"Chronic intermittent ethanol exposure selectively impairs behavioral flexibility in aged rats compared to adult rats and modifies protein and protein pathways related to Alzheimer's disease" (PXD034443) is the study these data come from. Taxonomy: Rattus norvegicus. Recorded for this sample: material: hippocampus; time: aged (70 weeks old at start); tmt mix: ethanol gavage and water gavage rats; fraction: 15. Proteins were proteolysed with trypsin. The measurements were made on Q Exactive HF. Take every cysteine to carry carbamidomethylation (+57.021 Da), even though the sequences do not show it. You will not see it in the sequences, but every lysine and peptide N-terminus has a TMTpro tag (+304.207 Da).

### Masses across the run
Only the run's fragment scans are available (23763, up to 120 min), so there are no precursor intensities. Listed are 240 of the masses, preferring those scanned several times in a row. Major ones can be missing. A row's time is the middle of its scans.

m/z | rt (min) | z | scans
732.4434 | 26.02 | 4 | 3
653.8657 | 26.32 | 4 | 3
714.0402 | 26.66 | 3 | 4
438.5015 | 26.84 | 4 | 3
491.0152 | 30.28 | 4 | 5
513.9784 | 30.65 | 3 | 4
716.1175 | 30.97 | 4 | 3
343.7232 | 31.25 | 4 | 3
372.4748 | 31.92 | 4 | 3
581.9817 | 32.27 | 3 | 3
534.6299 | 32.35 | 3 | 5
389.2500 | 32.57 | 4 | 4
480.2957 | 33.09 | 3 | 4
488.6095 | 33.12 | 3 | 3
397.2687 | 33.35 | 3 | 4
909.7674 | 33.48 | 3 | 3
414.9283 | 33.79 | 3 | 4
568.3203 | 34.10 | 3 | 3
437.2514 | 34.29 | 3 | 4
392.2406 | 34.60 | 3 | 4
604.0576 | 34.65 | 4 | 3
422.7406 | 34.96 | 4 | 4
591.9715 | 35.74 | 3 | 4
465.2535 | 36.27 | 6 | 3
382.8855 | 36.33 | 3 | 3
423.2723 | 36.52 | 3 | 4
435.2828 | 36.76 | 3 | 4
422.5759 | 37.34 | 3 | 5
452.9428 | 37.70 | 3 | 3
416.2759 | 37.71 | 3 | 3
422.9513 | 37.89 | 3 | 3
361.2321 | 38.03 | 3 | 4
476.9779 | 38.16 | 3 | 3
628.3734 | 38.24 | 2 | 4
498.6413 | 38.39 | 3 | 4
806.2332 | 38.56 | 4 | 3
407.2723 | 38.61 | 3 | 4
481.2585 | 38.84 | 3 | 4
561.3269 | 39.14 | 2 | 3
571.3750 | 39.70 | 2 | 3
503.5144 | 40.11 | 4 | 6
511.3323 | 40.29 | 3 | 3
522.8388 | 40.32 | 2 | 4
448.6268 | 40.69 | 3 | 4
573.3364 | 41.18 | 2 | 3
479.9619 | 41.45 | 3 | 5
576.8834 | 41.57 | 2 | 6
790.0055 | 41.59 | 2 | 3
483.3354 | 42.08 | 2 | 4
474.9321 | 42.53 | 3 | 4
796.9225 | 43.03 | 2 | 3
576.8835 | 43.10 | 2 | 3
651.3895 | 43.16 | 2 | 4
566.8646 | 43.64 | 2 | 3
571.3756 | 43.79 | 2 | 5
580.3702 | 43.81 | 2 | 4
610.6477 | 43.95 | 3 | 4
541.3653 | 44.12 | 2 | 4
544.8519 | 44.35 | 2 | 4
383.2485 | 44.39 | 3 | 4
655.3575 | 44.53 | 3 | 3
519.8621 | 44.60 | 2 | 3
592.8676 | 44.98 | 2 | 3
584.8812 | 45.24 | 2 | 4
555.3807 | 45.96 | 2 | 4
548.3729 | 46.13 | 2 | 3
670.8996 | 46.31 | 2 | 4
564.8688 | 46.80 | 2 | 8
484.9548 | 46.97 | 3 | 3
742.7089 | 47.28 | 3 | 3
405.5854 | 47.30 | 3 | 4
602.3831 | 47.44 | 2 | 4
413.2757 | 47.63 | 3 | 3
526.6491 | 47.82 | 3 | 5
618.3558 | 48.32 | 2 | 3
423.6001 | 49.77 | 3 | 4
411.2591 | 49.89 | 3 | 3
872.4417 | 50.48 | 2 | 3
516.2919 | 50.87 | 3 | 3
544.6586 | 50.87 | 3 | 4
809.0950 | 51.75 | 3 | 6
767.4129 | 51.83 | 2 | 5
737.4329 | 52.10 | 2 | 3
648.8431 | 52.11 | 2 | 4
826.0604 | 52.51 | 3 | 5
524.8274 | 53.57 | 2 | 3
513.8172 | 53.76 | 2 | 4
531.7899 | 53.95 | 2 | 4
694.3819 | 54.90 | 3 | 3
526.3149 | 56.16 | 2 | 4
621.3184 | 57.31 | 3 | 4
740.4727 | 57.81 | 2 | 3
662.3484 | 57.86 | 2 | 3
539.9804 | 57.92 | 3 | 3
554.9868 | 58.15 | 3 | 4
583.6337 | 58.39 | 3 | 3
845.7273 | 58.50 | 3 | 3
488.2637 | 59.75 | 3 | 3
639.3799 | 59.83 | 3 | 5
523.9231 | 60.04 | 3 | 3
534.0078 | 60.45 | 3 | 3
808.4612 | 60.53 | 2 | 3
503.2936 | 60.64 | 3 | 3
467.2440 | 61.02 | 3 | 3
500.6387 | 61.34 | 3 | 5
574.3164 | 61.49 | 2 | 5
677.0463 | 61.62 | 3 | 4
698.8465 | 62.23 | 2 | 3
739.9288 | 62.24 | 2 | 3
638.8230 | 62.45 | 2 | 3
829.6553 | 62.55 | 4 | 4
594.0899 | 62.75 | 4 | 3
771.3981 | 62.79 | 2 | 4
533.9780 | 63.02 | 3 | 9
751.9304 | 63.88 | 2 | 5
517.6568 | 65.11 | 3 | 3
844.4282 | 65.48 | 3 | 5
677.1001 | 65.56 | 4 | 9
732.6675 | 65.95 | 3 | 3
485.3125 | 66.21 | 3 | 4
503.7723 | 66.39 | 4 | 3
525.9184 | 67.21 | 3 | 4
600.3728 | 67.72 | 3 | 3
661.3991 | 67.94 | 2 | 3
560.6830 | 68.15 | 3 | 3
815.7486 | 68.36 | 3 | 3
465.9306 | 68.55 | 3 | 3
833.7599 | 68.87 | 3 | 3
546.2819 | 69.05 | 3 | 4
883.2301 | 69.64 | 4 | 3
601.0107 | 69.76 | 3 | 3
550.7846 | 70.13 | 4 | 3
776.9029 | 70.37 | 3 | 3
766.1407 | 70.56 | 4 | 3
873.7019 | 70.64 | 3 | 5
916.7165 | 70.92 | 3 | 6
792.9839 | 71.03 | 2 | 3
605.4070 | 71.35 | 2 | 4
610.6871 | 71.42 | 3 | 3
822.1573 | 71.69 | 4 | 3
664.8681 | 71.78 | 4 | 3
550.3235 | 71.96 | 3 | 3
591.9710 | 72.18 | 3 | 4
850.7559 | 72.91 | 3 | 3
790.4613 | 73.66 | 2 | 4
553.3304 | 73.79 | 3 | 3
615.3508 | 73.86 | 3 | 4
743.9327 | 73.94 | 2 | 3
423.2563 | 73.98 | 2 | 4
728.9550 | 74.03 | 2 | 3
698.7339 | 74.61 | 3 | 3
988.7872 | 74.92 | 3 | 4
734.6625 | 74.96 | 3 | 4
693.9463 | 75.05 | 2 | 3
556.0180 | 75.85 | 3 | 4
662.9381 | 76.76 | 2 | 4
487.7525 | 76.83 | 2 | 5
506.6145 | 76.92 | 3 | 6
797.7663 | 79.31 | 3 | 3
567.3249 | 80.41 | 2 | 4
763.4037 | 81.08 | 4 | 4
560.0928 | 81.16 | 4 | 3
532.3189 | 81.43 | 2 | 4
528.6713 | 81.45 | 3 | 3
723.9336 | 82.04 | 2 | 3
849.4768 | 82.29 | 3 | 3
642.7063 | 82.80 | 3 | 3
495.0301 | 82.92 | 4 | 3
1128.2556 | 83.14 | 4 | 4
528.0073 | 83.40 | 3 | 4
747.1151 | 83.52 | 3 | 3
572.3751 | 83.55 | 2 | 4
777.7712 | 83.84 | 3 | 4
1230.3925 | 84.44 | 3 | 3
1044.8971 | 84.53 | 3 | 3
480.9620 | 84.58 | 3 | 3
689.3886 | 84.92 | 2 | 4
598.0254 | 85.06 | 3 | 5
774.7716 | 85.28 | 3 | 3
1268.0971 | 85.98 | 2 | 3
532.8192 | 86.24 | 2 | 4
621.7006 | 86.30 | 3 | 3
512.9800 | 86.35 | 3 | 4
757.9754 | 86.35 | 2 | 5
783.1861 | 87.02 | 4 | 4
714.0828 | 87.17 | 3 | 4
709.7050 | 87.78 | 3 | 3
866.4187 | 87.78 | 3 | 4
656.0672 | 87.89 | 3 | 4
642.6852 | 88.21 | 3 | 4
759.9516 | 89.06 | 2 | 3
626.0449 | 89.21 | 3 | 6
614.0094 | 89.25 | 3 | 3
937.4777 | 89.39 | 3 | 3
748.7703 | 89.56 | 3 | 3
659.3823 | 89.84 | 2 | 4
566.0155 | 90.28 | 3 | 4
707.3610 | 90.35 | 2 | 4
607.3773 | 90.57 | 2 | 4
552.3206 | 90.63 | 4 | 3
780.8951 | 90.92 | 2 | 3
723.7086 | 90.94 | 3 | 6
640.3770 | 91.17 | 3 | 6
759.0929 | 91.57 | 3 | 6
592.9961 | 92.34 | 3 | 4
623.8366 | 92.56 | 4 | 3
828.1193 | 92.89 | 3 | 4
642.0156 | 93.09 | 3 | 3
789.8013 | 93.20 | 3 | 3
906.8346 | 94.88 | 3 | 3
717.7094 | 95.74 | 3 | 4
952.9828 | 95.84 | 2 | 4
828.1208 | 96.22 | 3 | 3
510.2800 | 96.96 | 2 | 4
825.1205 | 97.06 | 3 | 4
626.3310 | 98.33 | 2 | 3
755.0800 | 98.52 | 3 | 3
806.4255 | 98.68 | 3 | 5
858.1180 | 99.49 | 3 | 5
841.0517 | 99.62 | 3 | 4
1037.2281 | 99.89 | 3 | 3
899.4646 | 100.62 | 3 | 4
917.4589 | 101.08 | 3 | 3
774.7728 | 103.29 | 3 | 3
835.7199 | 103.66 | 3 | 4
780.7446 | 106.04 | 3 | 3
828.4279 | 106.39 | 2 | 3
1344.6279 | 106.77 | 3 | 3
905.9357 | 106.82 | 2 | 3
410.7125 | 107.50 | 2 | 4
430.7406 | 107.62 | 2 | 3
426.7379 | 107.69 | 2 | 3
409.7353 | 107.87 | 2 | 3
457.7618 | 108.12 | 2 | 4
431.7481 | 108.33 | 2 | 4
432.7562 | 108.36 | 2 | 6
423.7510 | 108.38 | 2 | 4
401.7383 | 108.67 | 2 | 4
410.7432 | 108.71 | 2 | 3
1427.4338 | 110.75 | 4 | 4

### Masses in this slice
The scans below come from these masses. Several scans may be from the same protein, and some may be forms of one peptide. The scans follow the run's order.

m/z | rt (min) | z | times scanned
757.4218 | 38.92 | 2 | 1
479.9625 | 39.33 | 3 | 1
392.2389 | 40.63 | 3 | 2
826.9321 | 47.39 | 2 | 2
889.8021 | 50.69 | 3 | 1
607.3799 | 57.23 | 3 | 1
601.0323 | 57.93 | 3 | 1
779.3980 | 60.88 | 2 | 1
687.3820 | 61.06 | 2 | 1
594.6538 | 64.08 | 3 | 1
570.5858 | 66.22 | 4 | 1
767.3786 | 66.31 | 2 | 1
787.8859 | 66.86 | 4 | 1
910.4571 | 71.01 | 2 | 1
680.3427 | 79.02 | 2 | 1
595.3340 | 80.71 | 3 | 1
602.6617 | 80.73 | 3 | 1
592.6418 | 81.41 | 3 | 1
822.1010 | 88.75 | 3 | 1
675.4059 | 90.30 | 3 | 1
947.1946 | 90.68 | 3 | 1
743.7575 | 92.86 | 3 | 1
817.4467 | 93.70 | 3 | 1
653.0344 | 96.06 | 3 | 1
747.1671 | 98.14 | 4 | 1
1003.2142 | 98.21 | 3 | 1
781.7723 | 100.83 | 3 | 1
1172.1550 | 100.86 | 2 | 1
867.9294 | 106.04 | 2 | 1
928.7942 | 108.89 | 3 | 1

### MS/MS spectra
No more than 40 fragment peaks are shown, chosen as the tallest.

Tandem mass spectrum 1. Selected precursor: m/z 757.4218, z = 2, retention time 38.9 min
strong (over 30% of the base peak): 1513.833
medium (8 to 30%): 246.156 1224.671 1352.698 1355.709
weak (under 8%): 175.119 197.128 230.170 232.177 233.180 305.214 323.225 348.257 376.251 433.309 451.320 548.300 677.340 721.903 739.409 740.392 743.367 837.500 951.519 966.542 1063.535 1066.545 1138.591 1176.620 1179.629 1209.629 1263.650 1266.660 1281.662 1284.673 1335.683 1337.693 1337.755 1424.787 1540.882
Candidates, best first: {"AGN(deam)EKDISA": 0.85}
From: Hsp90 co-chaperone Cdc37 (Cdc37, Q63692)
Peak identities: 837.500: y5+, 966.542: y6+, 1138.591: y8+, 376.251: b1+, 548.300: b3+, 677.340: b4+, 1224.671: b6+, 1337.755: b7+, 1424.787: b8+, 348.257: a1+, 1513.833: p+, 305.214: intact tag

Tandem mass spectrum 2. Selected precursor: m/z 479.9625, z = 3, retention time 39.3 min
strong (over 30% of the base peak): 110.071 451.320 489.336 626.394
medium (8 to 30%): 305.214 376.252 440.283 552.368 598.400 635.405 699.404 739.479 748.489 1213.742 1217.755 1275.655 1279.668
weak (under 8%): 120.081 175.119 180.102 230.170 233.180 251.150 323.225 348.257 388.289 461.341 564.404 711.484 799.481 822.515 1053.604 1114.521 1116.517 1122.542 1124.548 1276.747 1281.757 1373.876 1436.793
Candidates, best first: {"ALHLM(ox)TK": 0.99}
From: Probable tRNA(His) guanylyltransferase (Thg1l, Q5M965)
Peak identities: 451.320: y1+, 552.368: y2+, 699.404: y3+, 376.252: b1+, 489.336: b2+, 626.394: b3+, 739.479: b4+, 635.405: y3-CH4SO+, 748.489: y4-CH4SO+, 822.515: b5-CH4SO+, 348.257: a1+, 461.341: a2+, 598.400: a3+, 711.484: a4+, 251.150: internal LH, 110.071: imm H, 305.214: intact tag

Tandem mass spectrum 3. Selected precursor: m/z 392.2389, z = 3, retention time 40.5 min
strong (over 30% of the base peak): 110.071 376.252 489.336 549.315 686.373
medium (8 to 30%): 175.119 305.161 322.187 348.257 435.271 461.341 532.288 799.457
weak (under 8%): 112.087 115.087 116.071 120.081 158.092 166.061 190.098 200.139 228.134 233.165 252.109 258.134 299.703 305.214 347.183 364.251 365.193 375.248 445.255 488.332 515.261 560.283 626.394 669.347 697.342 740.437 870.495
Candidates, best first: {"AIHNIFR": 0.99}
From: DCC-interacting protein 13-beta (Appl2, B4F779)
Peak identities: 175.119: y1+, 322.187: y2+, 435.271: y3+, 549.315: y4+, 686.373: y5+, 799.457: y6+, 376.252: b1+, 489.336: b2+, 626.394: b3+, 740.437: b4+, 158.092: y1-NH3+, 305.161: y2-NH3+, 532.288: y4-NH3+, 669.347: y5-NH3+, 348.257: a1+, 461.341: a2+, 200.139: internal NI-CO, 228.134: internal NI, 252.109: internal HN, 365.193: internal IHN, 110.071: imm H, 112.087: imm R-NH3, 120.081: imm F, 305.214: intact tag

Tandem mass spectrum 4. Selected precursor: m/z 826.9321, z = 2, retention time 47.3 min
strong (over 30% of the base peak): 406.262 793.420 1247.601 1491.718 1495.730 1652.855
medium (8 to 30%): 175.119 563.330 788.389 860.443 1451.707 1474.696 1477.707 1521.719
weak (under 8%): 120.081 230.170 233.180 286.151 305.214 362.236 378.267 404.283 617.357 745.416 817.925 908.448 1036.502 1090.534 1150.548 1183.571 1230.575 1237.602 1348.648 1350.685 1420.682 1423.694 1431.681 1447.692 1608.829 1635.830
Candidates, best first: {"TPNQDTEFLQR": 0.99}
From: PNMA family member 2 (Pnma2, D4A068)
Peak identities: 175.119: y1+, 563.330: y4+, 793.420: y6+, 908.448: y7+, 1036.502: y8+, 1150.548: y9+, 1247.601: y10+, 406.262: b1+, 617.357: b3+, 745.416: b4+, 860.443: b5+, 1090.534: b7+, 1237.602: b8+, 1350.685: b9+, 286.151: y2-NH3+, 1230.575: y10-NH3+, 378.267: a1+, 817.925: p-H2O++, 1652.855: p+, 120.081: imm F, 305.214: intact tag

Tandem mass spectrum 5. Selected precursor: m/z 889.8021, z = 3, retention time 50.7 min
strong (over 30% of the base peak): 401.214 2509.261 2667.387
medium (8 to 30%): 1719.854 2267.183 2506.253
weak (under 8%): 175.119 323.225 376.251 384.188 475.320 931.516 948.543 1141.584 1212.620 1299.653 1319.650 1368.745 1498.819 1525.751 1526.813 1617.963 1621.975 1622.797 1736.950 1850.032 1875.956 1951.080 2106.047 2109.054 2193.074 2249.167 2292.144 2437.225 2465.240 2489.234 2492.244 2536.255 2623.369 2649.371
Candidates, best first: {"AVTSERPPPESAPLLTNSDPER": 0.99}
From: Junction mediating and regulatory protein, p53 cofactor (Jmy, M0R8J3)
Peak identities: 175.119: y1+, 401.214: y3+, 1141.584: y10+, 1212.620: y11+, 1299.653: y12+, 1525.751: y14+, 1622.797: y15+, 1719.854: y16+, 1875.956: y17+, 2193.074: y20+, 2292.144: y21+, 376.251: b1+, 475.320: b2+, 948.543: b6+, 1368.745: b10+, 1526.813: b12+, 1736.950: b14+, 1850.032: b15+, 1951.080: b16+, 2267.183: b19+, 384.188: y3-NH3+, 931.516: b6-NH3+, 2249.167: b19-H2O+, 1498.819: a12+, 2667.387: p+

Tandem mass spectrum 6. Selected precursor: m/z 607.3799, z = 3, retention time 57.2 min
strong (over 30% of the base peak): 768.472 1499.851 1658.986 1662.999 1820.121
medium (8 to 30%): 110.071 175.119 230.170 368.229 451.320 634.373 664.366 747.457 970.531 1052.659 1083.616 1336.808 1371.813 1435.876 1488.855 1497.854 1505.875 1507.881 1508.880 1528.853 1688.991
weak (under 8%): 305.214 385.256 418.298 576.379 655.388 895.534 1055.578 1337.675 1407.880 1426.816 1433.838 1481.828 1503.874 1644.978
Candidates, best first: {"KISDLGGGVPLR": 0.99}
From: Protein-serine/threonine kinase (Pdk3, A6IPZ9)
Peak identities: 175.119: y1+, 385.256: y3+, 655.388: y7+, 768.472: y8+, 970.531: y10+, 1083.616: y11+, 1052.659: b4+, 1336.808: b8+, 1435.876: b9+, 368.229: y3-NH3+, 1407.880: a9+, 1820.121: p+, 305.214: intact tag

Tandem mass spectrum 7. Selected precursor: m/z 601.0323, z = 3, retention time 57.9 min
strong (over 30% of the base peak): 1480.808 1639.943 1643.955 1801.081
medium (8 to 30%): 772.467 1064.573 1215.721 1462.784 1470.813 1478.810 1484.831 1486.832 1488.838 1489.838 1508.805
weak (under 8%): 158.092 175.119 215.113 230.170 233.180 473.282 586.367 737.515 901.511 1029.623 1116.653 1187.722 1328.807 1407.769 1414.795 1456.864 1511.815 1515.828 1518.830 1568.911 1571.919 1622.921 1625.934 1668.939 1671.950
Candidates, best first: {"KYESVLQLGR": 0.90}
From: Arfaptin-2 (Arfip2, Q6AY65)
Peak identities: 175.119: y1+, 473.282: y4+, 586.367: y5+, 772.467: y7+, 901.511: y8+, 1064.573: y9+, 737.515: b1+, 1029.623: b3+, 1116.653: b4+, 1215.721: b5+, 1328.807: b6+, 1456.864: b7+, 158.092: y1-NH3+, 215.113: y2-NH3+, 1187.722: a5+, 1801.081: p+

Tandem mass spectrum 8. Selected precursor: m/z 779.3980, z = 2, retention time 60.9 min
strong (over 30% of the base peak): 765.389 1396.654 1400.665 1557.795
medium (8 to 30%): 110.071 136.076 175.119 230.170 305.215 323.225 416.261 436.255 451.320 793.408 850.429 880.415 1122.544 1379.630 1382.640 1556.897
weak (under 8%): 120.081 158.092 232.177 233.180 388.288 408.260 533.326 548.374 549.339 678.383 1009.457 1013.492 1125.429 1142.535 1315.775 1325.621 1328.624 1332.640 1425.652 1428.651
Candidates, best first: {"MLEDGYEQLR": 0.99}
From: Ubiquitin-protein ligase E3B (Ube3b, A6J202)
Peak identities: 175.119: y1+, 416.261: y3+, 765.389: y6+, 880.415: y7+, 1009.457: y8+, 1122.544: y9+, 436.255: b1+, 549.339: b2+, 678.383: b3+, 793.408: b4+, 850.429: b5+, 1013.492: b6+, 1142.535: b7+, 158.092: y1-NH3+, 408.260: a1+, 1557.795: p+, 136.076: imm Y, 305.215: intact tag

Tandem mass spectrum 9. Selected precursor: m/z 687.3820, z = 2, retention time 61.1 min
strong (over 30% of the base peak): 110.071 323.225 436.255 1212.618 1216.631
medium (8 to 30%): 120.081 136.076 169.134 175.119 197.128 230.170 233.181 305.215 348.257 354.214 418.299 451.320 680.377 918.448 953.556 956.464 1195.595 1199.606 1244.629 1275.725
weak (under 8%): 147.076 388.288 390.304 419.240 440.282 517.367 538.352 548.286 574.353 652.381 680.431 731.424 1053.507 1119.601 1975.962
Candidates, best first: {"LVYCYPVR": 0.90}
From: mRNA (2'-O-methyladenosine-N(6)-)-methyltransferase (Pcif1, A6JXC6)
Peak identities: 175.119: y1+, 956.464: y7+, 418.299: b1+, 517.367: b2+, 680.431: b3+, 354.214: y3-NH3+, 390.304: a1+, 136.076: imm Y, 305.215: intact tag

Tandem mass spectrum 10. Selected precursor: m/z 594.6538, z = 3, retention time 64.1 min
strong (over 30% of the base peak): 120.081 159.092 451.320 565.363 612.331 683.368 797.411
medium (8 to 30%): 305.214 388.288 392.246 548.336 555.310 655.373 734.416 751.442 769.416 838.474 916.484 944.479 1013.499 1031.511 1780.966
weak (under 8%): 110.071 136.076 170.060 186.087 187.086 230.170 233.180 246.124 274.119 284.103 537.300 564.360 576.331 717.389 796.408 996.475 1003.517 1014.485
Candidates, best first: {"SYGANFSWNK": 0.99}
From: NADH dehydrogenase [ubiquinone] iron-sulfur protein 4, mitochondrial (Ndufs4, Q5XIF3)
Peak identities: 451.320: y1+, 565.363: y2+, 751.442: y3+, 838.474: y4+, 392.246: b1+, 555.310: b2+, 612.331: b3+, 683.368: b4+, 797.411: b5+, 944.479: b6+, 1031.511: b7+, 548.336: y2-NH3+, 734.416: y3-NH3+, 537.300: b2-H2O+, 1013.499: b7-H2O+, 1014.485: b7-NH3+, 655.373: a4+, 769.416: a5+, 916.484: a6+, 1003.517: a7+, 186.087: internal AN, 246.124: internal SW-CO, 274.119: internal SW, 120.081: imm F, 136.076: imm Y, 159.092: imm W, 305.214: intact tag

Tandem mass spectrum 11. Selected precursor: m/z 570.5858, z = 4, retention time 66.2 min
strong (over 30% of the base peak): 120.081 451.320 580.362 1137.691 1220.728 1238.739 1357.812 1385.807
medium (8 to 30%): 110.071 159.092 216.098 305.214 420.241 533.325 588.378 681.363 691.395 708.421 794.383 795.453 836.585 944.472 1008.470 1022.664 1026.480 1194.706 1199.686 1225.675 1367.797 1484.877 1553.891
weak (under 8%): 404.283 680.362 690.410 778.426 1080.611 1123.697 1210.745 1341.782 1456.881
Candidates, best first: {"VKWDTFVSQEK": 0.99}
From: Adenylate kinase 5 (Ak5, A0A8I6GL77)
Peak identities: 451.320: y1+, 580.362: y2+, 708.421: y3+, 795.453: y4+, 404.283: b1+, 836.585: b2+, 1022.664: b3+, 1137.691: b4+, 1238.739: b5+, 1385.807: b6+, 1484.877: b7+, 690.410: y3-H2O+, 691.395: y3-NH3+, 778.426: y4-NH3+, 1220.728: b5-H2O+, 1367.797: b6-H2O+, 1553.891: b8-H2O+, 1210.745: a5+, 1357.812: a6+, 1456.881: a7+, 216.098: internal SQ, 120.081: imm F, 159.092: imm W, 305.214: intact tag

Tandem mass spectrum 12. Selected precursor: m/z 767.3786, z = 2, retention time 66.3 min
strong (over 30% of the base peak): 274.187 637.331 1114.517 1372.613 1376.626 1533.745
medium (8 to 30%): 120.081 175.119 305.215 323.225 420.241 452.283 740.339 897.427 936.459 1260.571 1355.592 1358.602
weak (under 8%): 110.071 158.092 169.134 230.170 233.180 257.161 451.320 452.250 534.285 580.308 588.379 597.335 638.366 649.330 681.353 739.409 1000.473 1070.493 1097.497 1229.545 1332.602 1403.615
Candidates, best first: {"N(deam)NFTDFTDVR": 0.99}
From: Adenosine 5'-monophosphoramidase HINT3 (Hint3, Q8K3P7)
Peak identities: 175.119: y1+, 274.187: y2+, 637.331: y5+, 1000.473: y8+, 1114.517: y9+, 420.241: b1+, 534.285: b2+, 681.353: b3+, 897.427: b5+, 1260.571: b8+, 158.092: y1-NH3+, 257.161: y2-NH3+, 1097.497: y9-NH3+, 1533.745: p+, 120.081: imm F, 305.215: intact tag

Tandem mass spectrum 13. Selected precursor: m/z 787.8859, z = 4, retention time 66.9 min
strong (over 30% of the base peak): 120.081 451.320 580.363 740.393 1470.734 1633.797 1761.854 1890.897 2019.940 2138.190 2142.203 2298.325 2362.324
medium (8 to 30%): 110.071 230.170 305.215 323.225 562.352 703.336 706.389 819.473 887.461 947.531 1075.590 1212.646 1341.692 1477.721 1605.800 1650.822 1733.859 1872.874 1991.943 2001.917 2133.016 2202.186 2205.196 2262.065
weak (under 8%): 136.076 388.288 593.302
Candidates, best first: {"CQLLQQHEEYQEELEFCEK": 0.99}
From: Hsp70-binding protein 1 (Hspbp1, Q6IMX7)
Peak identities: 451.320: y1+, 580.363: y2+, 740.393: y3+, 887.461: y4+, 593.302: b2+, 706.389: b3+, 819.473: b4+, 947.531: b5+, 1075.590: b6+, 1212.646: b7+, 1341.692: b8+, 1470.734: b9+, 1633.797: b10+, 1761.854: b11+, 1890.897: b12+, 2019.940: b13+, 2133.016: b14+, 2262.065: b15+, 562.352: y2-H2O+, 1872.874: b12-H2O+, 2001.917: b13-H2O+, 1605.800: a10+, 1733.859: a11+, 1991.943: a13+, 110.071: imm H, 120.081: imm F, 136.076: imm Y, 305.215: intact tag

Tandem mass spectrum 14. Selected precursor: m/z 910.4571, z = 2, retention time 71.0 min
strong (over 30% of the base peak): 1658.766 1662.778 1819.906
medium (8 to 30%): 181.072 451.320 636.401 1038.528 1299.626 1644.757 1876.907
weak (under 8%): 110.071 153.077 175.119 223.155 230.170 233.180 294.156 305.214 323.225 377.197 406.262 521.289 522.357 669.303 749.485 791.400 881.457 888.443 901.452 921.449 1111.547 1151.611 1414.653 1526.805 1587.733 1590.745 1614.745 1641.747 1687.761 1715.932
Candidates, best first: {"TDSTTEVIYEAMR": 0.99}
From: DCC-interacting protein 13-beta (Appl2, B4F779)
Peak identities: 175.119: y1+, 377.197: y3+, 669.303: y5+, 881.457: y7+, 1111.547: y9+, 1299.626: y11+, 1414.653: y12+, 406.262: b1+, 521.289: b2+, 1038.528: b7+, 1151.611: b8+, 921.449: b6-H2O+, 901.452: p-H2O++, 1819.906: p+, 305.214: intact tag

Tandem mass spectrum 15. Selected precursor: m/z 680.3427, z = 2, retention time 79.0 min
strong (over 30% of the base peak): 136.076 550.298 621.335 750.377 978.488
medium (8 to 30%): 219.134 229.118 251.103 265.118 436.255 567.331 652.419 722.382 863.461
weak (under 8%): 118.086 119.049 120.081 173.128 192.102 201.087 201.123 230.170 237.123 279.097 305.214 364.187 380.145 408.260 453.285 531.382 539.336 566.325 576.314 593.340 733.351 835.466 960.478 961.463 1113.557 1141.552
Candidates, best first: {"MNAELDYTV": 0.99}
From: Glycolipid transfer protein (GLTP, B0BNM9)
Peak identities: 118.086: y1+, 219.134: y2+, 436.255: b1+, 550.298: b2+, 621.335: b3+, 750.377: b4+, 863.461: b5+, 978.488: b6+, 1141.552: b7+, 201.123: y2-H2O+, 364.187: y3-H2O+, 733.351: b4-NH3+, 960.478: b6-H2O+, 961.463: b6-NH3+, 408.260: a1+, 593.340: a3+, 722.382: a4+, 835.466: a5+, 1113.557: a7+, 201.087: internal AE, 229.118: internal LD, 237.123: internal YT-CO, 251.103: internal DY-CO, 265.118: internal YT, 279.097: internal DY, 380.145: internal DYT, 136.076: imm Y, 305.214: intact tag

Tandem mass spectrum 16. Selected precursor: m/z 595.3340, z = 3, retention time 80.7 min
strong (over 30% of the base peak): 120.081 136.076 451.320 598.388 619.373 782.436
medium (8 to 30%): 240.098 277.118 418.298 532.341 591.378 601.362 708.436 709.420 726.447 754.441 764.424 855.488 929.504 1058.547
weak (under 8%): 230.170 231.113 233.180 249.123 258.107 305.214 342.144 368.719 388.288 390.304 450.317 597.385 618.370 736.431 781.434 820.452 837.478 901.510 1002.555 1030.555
Candidates, best first: {"LNSYFEQFK": 0.99}
From: Inositol polyphosphate-4-phosphatase type I A (Inpp4a, Q62784)
Peak identities: 451.320: y1+, 598.388: y2+, 726.447: y3+, 855.488: y4+, 1002.555: y5+, 418.298: b1+, 532.341: b2+, 619.373: b3+, 782.436: b4+, 929.504: b5+, 1058.547: b6+, 708.436: y3-H2O+, 709.420: y3-NH3+, 837.478: y4-H2O+, 601.362: b3-H2O+, 764.424: b4-H2O+, 390.304: a1+, 591.378: a3+, 754.441: a4+, 901.510: a5+, 1030.555: a6+, 240.098: internal EQ-H2O, 249.123: internal FE-CO, 258.107: internal EQ, 277.118: internal FE, 120.081: imm F, 136.076: imm Y, 305.214: intact tag

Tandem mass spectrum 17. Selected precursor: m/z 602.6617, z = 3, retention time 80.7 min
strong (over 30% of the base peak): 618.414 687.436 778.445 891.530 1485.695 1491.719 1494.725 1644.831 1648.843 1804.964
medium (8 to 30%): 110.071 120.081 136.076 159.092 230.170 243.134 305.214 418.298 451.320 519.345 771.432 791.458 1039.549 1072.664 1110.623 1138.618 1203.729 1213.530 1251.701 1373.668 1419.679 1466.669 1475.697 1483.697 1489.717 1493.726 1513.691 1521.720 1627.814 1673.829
Candidates, best first: unassigned

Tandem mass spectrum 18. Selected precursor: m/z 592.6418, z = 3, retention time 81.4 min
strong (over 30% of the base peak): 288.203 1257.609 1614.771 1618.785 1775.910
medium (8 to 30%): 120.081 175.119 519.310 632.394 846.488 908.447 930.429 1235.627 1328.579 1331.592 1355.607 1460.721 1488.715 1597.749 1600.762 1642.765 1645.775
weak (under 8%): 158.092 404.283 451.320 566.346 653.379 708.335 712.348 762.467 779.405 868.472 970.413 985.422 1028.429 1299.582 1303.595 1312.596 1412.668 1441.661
Candidates, best first: {"VDLVDENFTELR and a sodium ion in place of a proton (+21.982 Da), position not fixed by the fragments": 0.90}
From: Ubiquitin-conjugating enzyme E2 K (Ube2k, A0A8I6A356)
Peak identities: 175.119: y1+, 288.203: y2+, 779.405: y6+, 908.447: y7+, 1257.609: y10+, 404.283: b1+, 519.310: b2+, 632.394: b3+, 868.472: b5+, 1488.715: b10+, 158.092: y1-NH3+, 1028.429: y8-NH3+, 1355.607: y11-NH3+, 1460.721: a10+, 1775.910: p+, 120.081: imm F

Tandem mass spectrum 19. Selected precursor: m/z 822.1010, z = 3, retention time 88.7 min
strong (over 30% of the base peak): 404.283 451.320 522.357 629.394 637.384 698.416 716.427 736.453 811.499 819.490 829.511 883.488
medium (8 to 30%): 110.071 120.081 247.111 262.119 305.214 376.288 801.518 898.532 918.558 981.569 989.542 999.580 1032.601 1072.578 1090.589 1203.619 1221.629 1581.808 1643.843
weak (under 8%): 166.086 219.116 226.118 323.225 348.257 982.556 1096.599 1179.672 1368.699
Candidates, best first: {"VPQSICTMFNVM(ox)VDAK": 0.99}
From: Calcium-dependent secretion activator 1 (Cadps, Q62717)
Peak identities: 451.320: y1+, 522.357: y2+, 637.384: y3+, 736.453: y4+, 883.488: y5+, 982.556: y6+, 1096.599: y7+, 404.283: b1+, 629.394: b3+, 716.427: b4+, 829.511: b5+, 989.542: b6+, 1090.589: b7+, 1221.629: b8+, 1368.699: b9+, 1581.808: b11+, 819.490: y5-CH4SO+, 918.558: y6-CH4SO+, 1032.601: y7-CH4SO+, 1179.672: y8-CH4SO+, 698.416: b4-H2O+, 811.499: b5-H2O+, 1072.578: b7-H2O+, 1203.619: b8-H2O+, 376.288: a1+, 801.518: a5+, 219.116: internal VM(ox)-CO, 226.118: internal PQ, 247.111: internal VM(ox), 262.119: internal FN, 120.081: imm F, 305.214: intact tag

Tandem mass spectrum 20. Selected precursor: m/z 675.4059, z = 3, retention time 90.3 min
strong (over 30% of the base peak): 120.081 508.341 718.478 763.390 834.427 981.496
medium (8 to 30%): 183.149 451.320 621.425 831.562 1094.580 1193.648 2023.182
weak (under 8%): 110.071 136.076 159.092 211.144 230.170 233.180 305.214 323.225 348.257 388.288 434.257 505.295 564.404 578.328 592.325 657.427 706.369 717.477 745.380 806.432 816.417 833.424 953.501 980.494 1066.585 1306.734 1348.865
Candidates, best first: {"EASGGGAFLVLPLGK": 0.99}
From: Coronin-1A (Coro1a, Q91ZN1)
Peak identities: 451.320: y1+, 508.341: y2+, 621.425: y3+, 718.478: y4+, 831.562: y5+, 434.257: b1+, 505.295: b2+, 592.325: b3+, 706.369: b5+, 763.390: b6+, 834.427: b7+, 981.496: b8+, 1094.580: b9+, 1193.648: b10+, 1306.734: b11+, 745.380: b6-H2O+, 816.417: b7-H2O+, 806.432: a7+, 953.501: a8+, 1066.585: a9+, 183.149: internal LP-CO, 211.144: internal LP, 120.081: imm F, 305.214: intact tag

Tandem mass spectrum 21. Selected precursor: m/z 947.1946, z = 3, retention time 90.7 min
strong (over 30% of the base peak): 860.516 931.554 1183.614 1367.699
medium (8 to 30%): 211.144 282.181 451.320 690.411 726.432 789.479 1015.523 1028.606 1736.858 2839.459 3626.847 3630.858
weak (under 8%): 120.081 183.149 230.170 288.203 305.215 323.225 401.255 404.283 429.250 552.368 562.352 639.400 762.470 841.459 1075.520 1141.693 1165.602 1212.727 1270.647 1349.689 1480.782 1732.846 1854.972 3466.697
Candidates, best first: {"VSAQVAAPLAFLPSPASSDSSTK": 0.99}
From: Phosphoinositide phospholipase C (Plcd3, A0ABK0LMR7)
Peak identities: 451.320: y1+, 552.368: y2+, 639.400: y3+, 726.432: y4+, 841.459: y5+, 1015.523: y7+, 1183.614: y9+, 1270.647: y10+, 1367.699: y11+, 1480.782: y12+, 404.283: b1+, 562.352: b3+, 690.411: b4+, 789.479: b5+, 860.516: b6+, 931.554: b7+, 1028.606: b8+, 1141.693: b9+, 1212.727: b10+, 1165.602: y9-H2O+, 1349.689: y11-H2O+, 183.149: internal PL-CO, 211.144: internal PL, 282.181: internal APL, 429.250: internal PLAF, 120.081: imm F, 305.215: intact tag

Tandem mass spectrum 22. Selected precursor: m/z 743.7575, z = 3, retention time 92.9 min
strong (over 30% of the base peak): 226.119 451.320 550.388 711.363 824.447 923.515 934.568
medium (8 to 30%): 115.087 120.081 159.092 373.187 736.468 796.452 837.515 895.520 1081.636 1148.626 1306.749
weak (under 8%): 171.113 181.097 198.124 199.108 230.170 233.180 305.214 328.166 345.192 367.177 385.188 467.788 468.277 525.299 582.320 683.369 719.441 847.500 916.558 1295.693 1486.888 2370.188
Candidates, best first: {"YGGELVPQFPTWVK": 0.99}
From: Filamin B (Flnb, A0A0G2JXT8)
Peak identities: 451.320: y1+, 550.388: y2+, 736.468: y3+, 837.515: y4+, 934.568: y5+, 467.788: y5++, 1081.636: y6+, 1306.749: y8+, 468.277: b1+, 525.299: b2+, 582.320: b3+, 711.363: b4+, 824.447: b5+, 923.515: b6+, 1148.626: b8+, 1295.693: b9+, 719.441: y3-NH3+, 916.558: y5-H2O+, 683.369: a4+, 796.452: a5+, 895.520: a6+, 171.113: internal PT-CO, 181.097: internal PT-H2O, 198.124: internal PQ-CO, 199.108: internal PT, 226.119: internal PQ, 367.177: internal PTW-H2O, 373.187: internal PQF, 385.188: internal PTW, 120.081: imm F, 159.092: imm W, 305.214: intact tag

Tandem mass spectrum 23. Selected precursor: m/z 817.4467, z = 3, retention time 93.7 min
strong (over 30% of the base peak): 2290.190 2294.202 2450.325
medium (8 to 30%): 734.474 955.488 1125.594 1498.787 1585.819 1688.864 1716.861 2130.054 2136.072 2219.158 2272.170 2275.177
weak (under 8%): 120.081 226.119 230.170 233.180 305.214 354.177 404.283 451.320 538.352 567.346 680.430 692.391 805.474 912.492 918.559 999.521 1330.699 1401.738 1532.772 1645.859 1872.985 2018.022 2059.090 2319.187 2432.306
Candidates, best first: {"SSVNLLMANLESMPVSK + a sodium ion in place of a proton (+21.982 Da) (site open)": 0.90}
From: Calcium-dependent secretion activator 1 (Cadps, Q62717)
Peak identities: 451.320: y1+, 538.352: y2+, 734.474: y4+, 1330.699: y9+, 1401.738: y10+, 1532.772: y11+, 1645.859: y12+, 1872.985: y14+, 2059.090: y16+, 692.391: b4+, 805.474: b5+, 918.559: b6+, 1498.787: b11+, 1585.819: b12+, 1716.861: b13+, 1688.864: a13+, 2450.325: p+, 305.214: intact tag

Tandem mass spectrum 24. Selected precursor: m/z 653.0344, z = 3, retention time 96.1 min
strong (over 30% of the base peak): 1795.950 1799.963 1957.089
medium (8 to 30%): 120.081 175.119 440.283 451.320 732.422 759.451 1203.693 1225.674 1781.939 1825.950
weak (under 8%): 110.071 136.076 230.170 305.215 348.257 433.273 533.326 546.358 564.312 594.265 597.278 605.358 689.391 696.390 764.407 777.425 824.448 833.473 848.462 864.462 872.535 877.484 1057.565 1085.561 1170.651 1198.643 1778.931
Candidates, best first: unidentified

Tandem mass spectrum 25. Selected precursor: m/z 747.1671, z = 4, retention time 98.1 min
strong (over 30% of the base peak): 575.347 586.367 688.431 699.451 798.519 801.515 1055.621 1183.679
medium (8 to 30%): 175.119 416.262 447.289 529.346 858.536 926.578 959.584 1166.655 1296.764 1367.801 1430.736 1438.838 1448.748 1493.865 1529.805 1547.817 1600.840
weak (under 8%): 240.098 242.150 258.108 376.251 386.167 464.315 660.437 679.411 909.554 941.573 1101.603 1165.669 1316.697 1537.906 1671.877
Candidates, best first: {"AAQLIGTCSQNVAAIQEQVLGLGALR": 0.99}
From: Hsp70-binding protein 1 (Hspbp1, Q6IMX7)
Peak identities: 175.119: y1+, 416.262: y4+, 529.346: y5+, 586.367: y6+, 699.451: y7+, 798.519: y8+, 926.578: y9+, 1055.621: y10+, 1183.679: y11+, 1296.764: y12+, 1367.801: y13+, 1438.838: y14+, 1537.906: y15+, 376.251: b1+, 447.289: b2+, 575.347: b3+, 688.431: b4+, 801.515: b5+, 858.536: b6+, 959.584: b7+, 1448.748: b11+, 1547.817: b12+, 909.554: y9-NH3+, 1165.669: y11-H2O+, 1166.655: y11-NH3+, 941.573: b7-H2O+, 1101.603: b8-H2O+, 1316.697: b10-H2O+, 1430.736: b11-H2O+, 1529.805: b12-H2O+, 1600.840: b13-H2O+, 1671.877: b14-H2O+, 660.437: a4+, 240.098: internal QE-H2O, 242.150: internal QL, 258.108: internal QE, 386.167: internal QEQ

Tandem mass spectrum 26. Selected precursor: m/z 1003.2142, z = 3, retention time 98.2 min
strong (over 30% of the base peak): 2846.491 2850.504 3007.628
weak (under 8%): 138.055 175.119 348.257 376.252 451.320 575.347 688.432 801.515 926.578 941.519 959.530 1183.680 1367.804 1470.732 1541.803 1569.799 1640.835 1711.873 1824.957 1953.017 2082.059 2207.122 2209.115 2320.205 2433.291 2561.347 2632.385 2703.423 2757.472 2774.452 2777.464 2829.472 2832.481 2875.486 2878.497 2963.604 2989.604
Candidates, best first: no peptide assigned

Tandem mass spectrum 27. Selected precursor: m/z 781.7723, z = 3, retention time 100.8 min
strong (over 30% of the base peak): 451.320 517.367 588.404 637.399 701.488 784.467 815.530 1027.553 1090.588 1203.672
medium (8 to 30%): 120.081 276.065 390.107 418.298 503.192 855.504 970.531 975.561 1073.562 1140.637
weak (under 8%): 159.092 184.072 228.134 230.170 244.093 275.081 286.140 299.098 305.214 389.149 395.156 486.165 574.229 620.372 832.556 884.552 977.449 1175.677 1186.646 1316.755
Candidates, best first: {"LVALNCDLIGDAFWK": 0.99}
From: Probable tRNA(His) guanylyltransferase (Thg1l, Q5M965)
Peak identities: 451.320: y1+, 637.399: y2+, 784.467: y3+, 855.504: y4+, 970.531: y5+, 1027.553: y6+, 1140.637: y7+, 418.298: b1+, 517.367: b2+, 588.404: b3+, 701.488: b4+, 815.530: b5+, 975.561: b6+, 1090.588: b7+, 1203.672: b8+, 1316.755: b9+, 620.372: y2-NH3+, 1073.562: b7-NH3+, 1186.646: b8-NH3+, 1175.677: a8+, 228.134: internal LN, 244.093: internal GDA, 275.081: internal NC, 276.065: internal CD, 286.140: internal IGD, 389.149: internal CDL, 390.107: internal NCD, 503.192: internal LNCD, 120.081: imm F, 159.092: imm W, 305.214: intact tag

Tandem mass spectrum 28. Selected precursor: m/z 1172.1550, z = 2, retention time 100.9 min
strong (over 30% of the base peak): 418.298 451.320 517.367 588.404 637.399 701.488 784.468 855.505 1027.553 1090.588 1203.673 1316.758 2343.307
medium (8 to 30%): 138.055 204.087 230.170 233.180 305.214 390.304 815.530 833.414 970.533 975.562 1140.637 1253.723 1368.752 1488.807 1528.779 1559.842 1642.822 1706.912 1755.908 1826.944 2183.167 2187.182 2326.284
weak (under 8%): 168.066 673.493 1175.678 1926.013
Same neutral mass as scan 27, at another charge and at about the same time. Recurring here: that scan's b9+, y1+, y2+, y3+, y4+, y5+, y6+ and y7+.
Candidates, best first: {"LVALNCDLIGDAFWK": 0.99}
From: Probable tRNA(His) guanylyltransferase (Thg1l, Q5M965)
Peak identities: 451.320: y1+, 637.399: y2+, 784.468: y3+, 855.505: y4+, 970.533: y5+, 1027.553: y6+, 1140.637: y7+, 1253.723: y8+, 1368.752: y9+, 1528.779: y10+, 1642.822: y11+, 1755.908: y12+, 1826.944: y13+, 1926.013: y14+, 418.298: b1+, 517.367: b2+, 588.404: b3+, 701.488: b4+, 815.530: b5+, 975.562: b6+, 1090.588: b7+, 1203.673: b8+, 1316.758: b9+, 1488.807: b11+, 1559.842: b12+, 1706.912: b13+, 390.304: a1+, 673.493: a4+, 1175.678: a8+, 2343.307: p+, 305.214: intact tag

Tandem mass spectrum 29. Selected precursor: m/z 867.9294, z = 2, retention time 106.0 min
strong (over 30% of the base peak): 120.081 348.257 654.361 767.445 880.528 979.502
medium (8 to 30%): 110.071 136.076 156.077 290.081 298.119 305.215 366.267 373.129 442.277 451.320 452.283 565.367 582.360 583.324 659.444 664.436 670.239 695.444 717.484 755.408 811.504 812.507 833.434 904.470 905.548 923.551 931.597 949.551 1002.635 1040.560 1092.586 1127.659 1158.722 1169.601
Candidates, best first: {"FMALICEASGGGAF": 0.99}
From: Coronin-1A (Coro1a, Q91ZN1)
Peak identities: 452.283: b1+, 583.324: b2+, 654.361: b3+, 767.445: b4+, 880.528: b5+, 1040.560: b6+, 1169.601: b7+, 120.081: imm F, 305.215: intact tag

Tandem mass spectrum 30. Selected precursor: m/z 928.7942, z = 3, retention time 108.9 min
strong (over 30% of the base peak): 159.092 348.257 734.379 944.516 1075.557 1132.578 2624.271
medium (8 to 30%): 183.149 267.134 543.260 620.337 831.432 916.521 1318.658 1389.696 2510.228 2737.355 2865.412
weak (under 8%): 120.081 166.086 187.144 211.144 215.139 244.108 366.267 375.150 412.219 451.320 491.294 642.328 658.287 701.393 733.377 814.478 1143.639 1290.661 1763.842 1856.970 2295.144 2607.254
Candidates, best first: {"WENPLMGWASTADPLSNMVLTF": 0.99}
From: NADH dehydrogenase [ubiquinone] iron-sulfur protein 4, mitochondrial (Ndufs4, Q5XIF3)
Peak identities: 166.086: y1+, 267.134: y2+, 491.294: b1+, 620.337: b2+, 734.379: b3+, 831.432: b4+, 944.516: b5+, 1075.557: b6+, 1132.578: b7+, 1318.658: b8+, 1389.696: b9+, 1763.842: b13+, 916.521: a5+, 1290.661: a8+, 183.149: internal PL-CO, 187.144: internal LT-CO, 211.144: internal PL, 215.139: internal LT, 244.108: internal GW, 375.150: internal MGW, 412.219: internal PLSN, 543.260: internal PLSNM, 642.328: internal PLSNMV, 120.081: imm F, 159.092: imm W

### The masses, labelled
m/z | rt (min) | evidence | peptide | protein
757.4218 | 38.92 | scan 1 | AGN(deam)EKDISA | Cdc37
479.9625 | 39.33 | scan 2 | ALHLM(ox)TK | Thg1l
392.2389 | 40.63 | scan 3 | AIHNIFR | Appl2
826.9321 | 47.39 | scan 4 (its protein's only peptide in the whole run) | TPNQDTEFLQR | Pnma2 (rests on one peptide)
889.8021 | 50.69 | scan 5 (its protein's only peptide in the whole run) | AVTSERPPPESAPLLTNSDPER | Jmy (rests on one peptide)
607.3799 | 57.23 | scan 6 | KISDLGGGVPLR | Pdk3
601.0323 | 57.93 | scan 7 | KYESVLQLGR | Arfip2
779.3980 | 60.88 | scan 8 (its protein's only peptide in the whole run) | MLEDGYEQLR | Ube3b (rests on one peptide)
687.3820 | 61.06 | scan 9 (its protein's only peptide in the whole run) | LVYCYPVR | Pcif1 (rests on one peptide)
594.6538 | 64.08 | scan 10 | SYGANFSWNK | Ndufs4
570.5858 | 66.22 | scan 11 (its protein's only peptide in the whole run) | VKWDTFVSQEK | Ak5 (rests on one peptide)
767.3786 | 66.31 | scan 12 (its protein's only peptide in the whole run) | N(deam)NFTDFTDVR | Hint3 (rests on one peptide)
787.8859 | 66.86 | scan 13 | CQLLQQHEEYQEELEFCEK | Hspbp1
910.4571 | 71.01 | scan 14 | TDSTTEVIYEAMR | Appl2
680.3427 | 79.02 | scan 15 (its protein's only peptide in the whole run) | MNAELDYTV | GLTP (rests on one peptide)
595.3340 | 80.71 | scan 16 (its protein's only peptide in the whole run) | LNSYFEQFK | Inpp4a (rests on one peptide)
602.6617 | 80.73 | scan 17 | unknown | -
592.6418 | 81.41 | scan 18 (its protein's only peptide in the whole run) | VDLVDENFTELR + a sodium ion in place of a proton (+21.982 Da) (site open) | Ube2k (rests on one peptide)
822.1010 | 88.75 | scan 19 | VPQSICTMFNVM(ox)VDAK | Cadps
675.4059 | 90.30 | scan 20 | EASGGGAFLVLPLGK | Coro1a
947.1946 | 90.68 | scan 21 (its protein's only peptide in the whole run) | VSAQVAAPLAFLPSPASSDSSTK | Plcd3 (rests on one peptide)
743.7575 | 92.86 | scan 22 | YGGELVPQFPTWVK | Flnb
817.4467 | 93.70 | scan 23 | SSVNLLMANLESMPVSK + a sodium ion in place of a proton (+21.982 Da) (site open) | Cadps
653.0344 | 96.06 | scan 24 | unknown | -
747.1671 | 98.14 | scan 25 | AAQLIGTCSQNVAAIQEQVLGLGALR | Hspbp1
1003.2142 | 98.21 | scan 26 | unknown | -
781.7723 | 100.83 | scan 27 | LVALNCDLIGDAFWK | Thg1l
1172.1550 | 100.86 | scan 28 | LVALNCDLIGDAFWK | Thg1l
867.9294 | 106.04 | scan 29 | FMALICEASGGGAF | Coro1a
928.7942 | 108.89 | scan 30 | WENPLMGWASTADPLSNMVLTF | Ndufs4

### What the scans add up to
- Scans 2, 27 and 28: 2 peptides of Probable tRNA(His) guanylyltransferase (Thg1l, Q5M965). These scans cover residues 79-85 and 274-288 of its 298 residues.
- Scans 3 and 14: 2 peptides of DCC-interacting protein 13-beta (Appl2, B4F779). These scans cover residues 504-516 and 523-529 of its 662 residues.
- Scans 10 and 30: 2 peptides of NADH dehydrogenase [ubiquinone] iron-sulfur protein 4, mitochondrial (Ndufs4, Q5XIF3). These scans cover residues 107-128 and 159-168 of its 175 residues.
- Scans 13 and 25: 2 peptides of Hsp70-binding protein 1 (Hspbp1, Q6IMX7). These scans cover residues 163-188 and 323-341 of its 357 residues.
- Scans 19 and 23: 2 peptides of Calcium-dependent secretion activator 1 (Cadps, Q62717). These scans cover residues 343-359 and 1066-1081 of its 1289 residues.
- Scans 20 and 29: 2 peptides of Coronin-1A (Coro1a, Q91ZN1). These scans cover residues 46-66 of its 461 residues.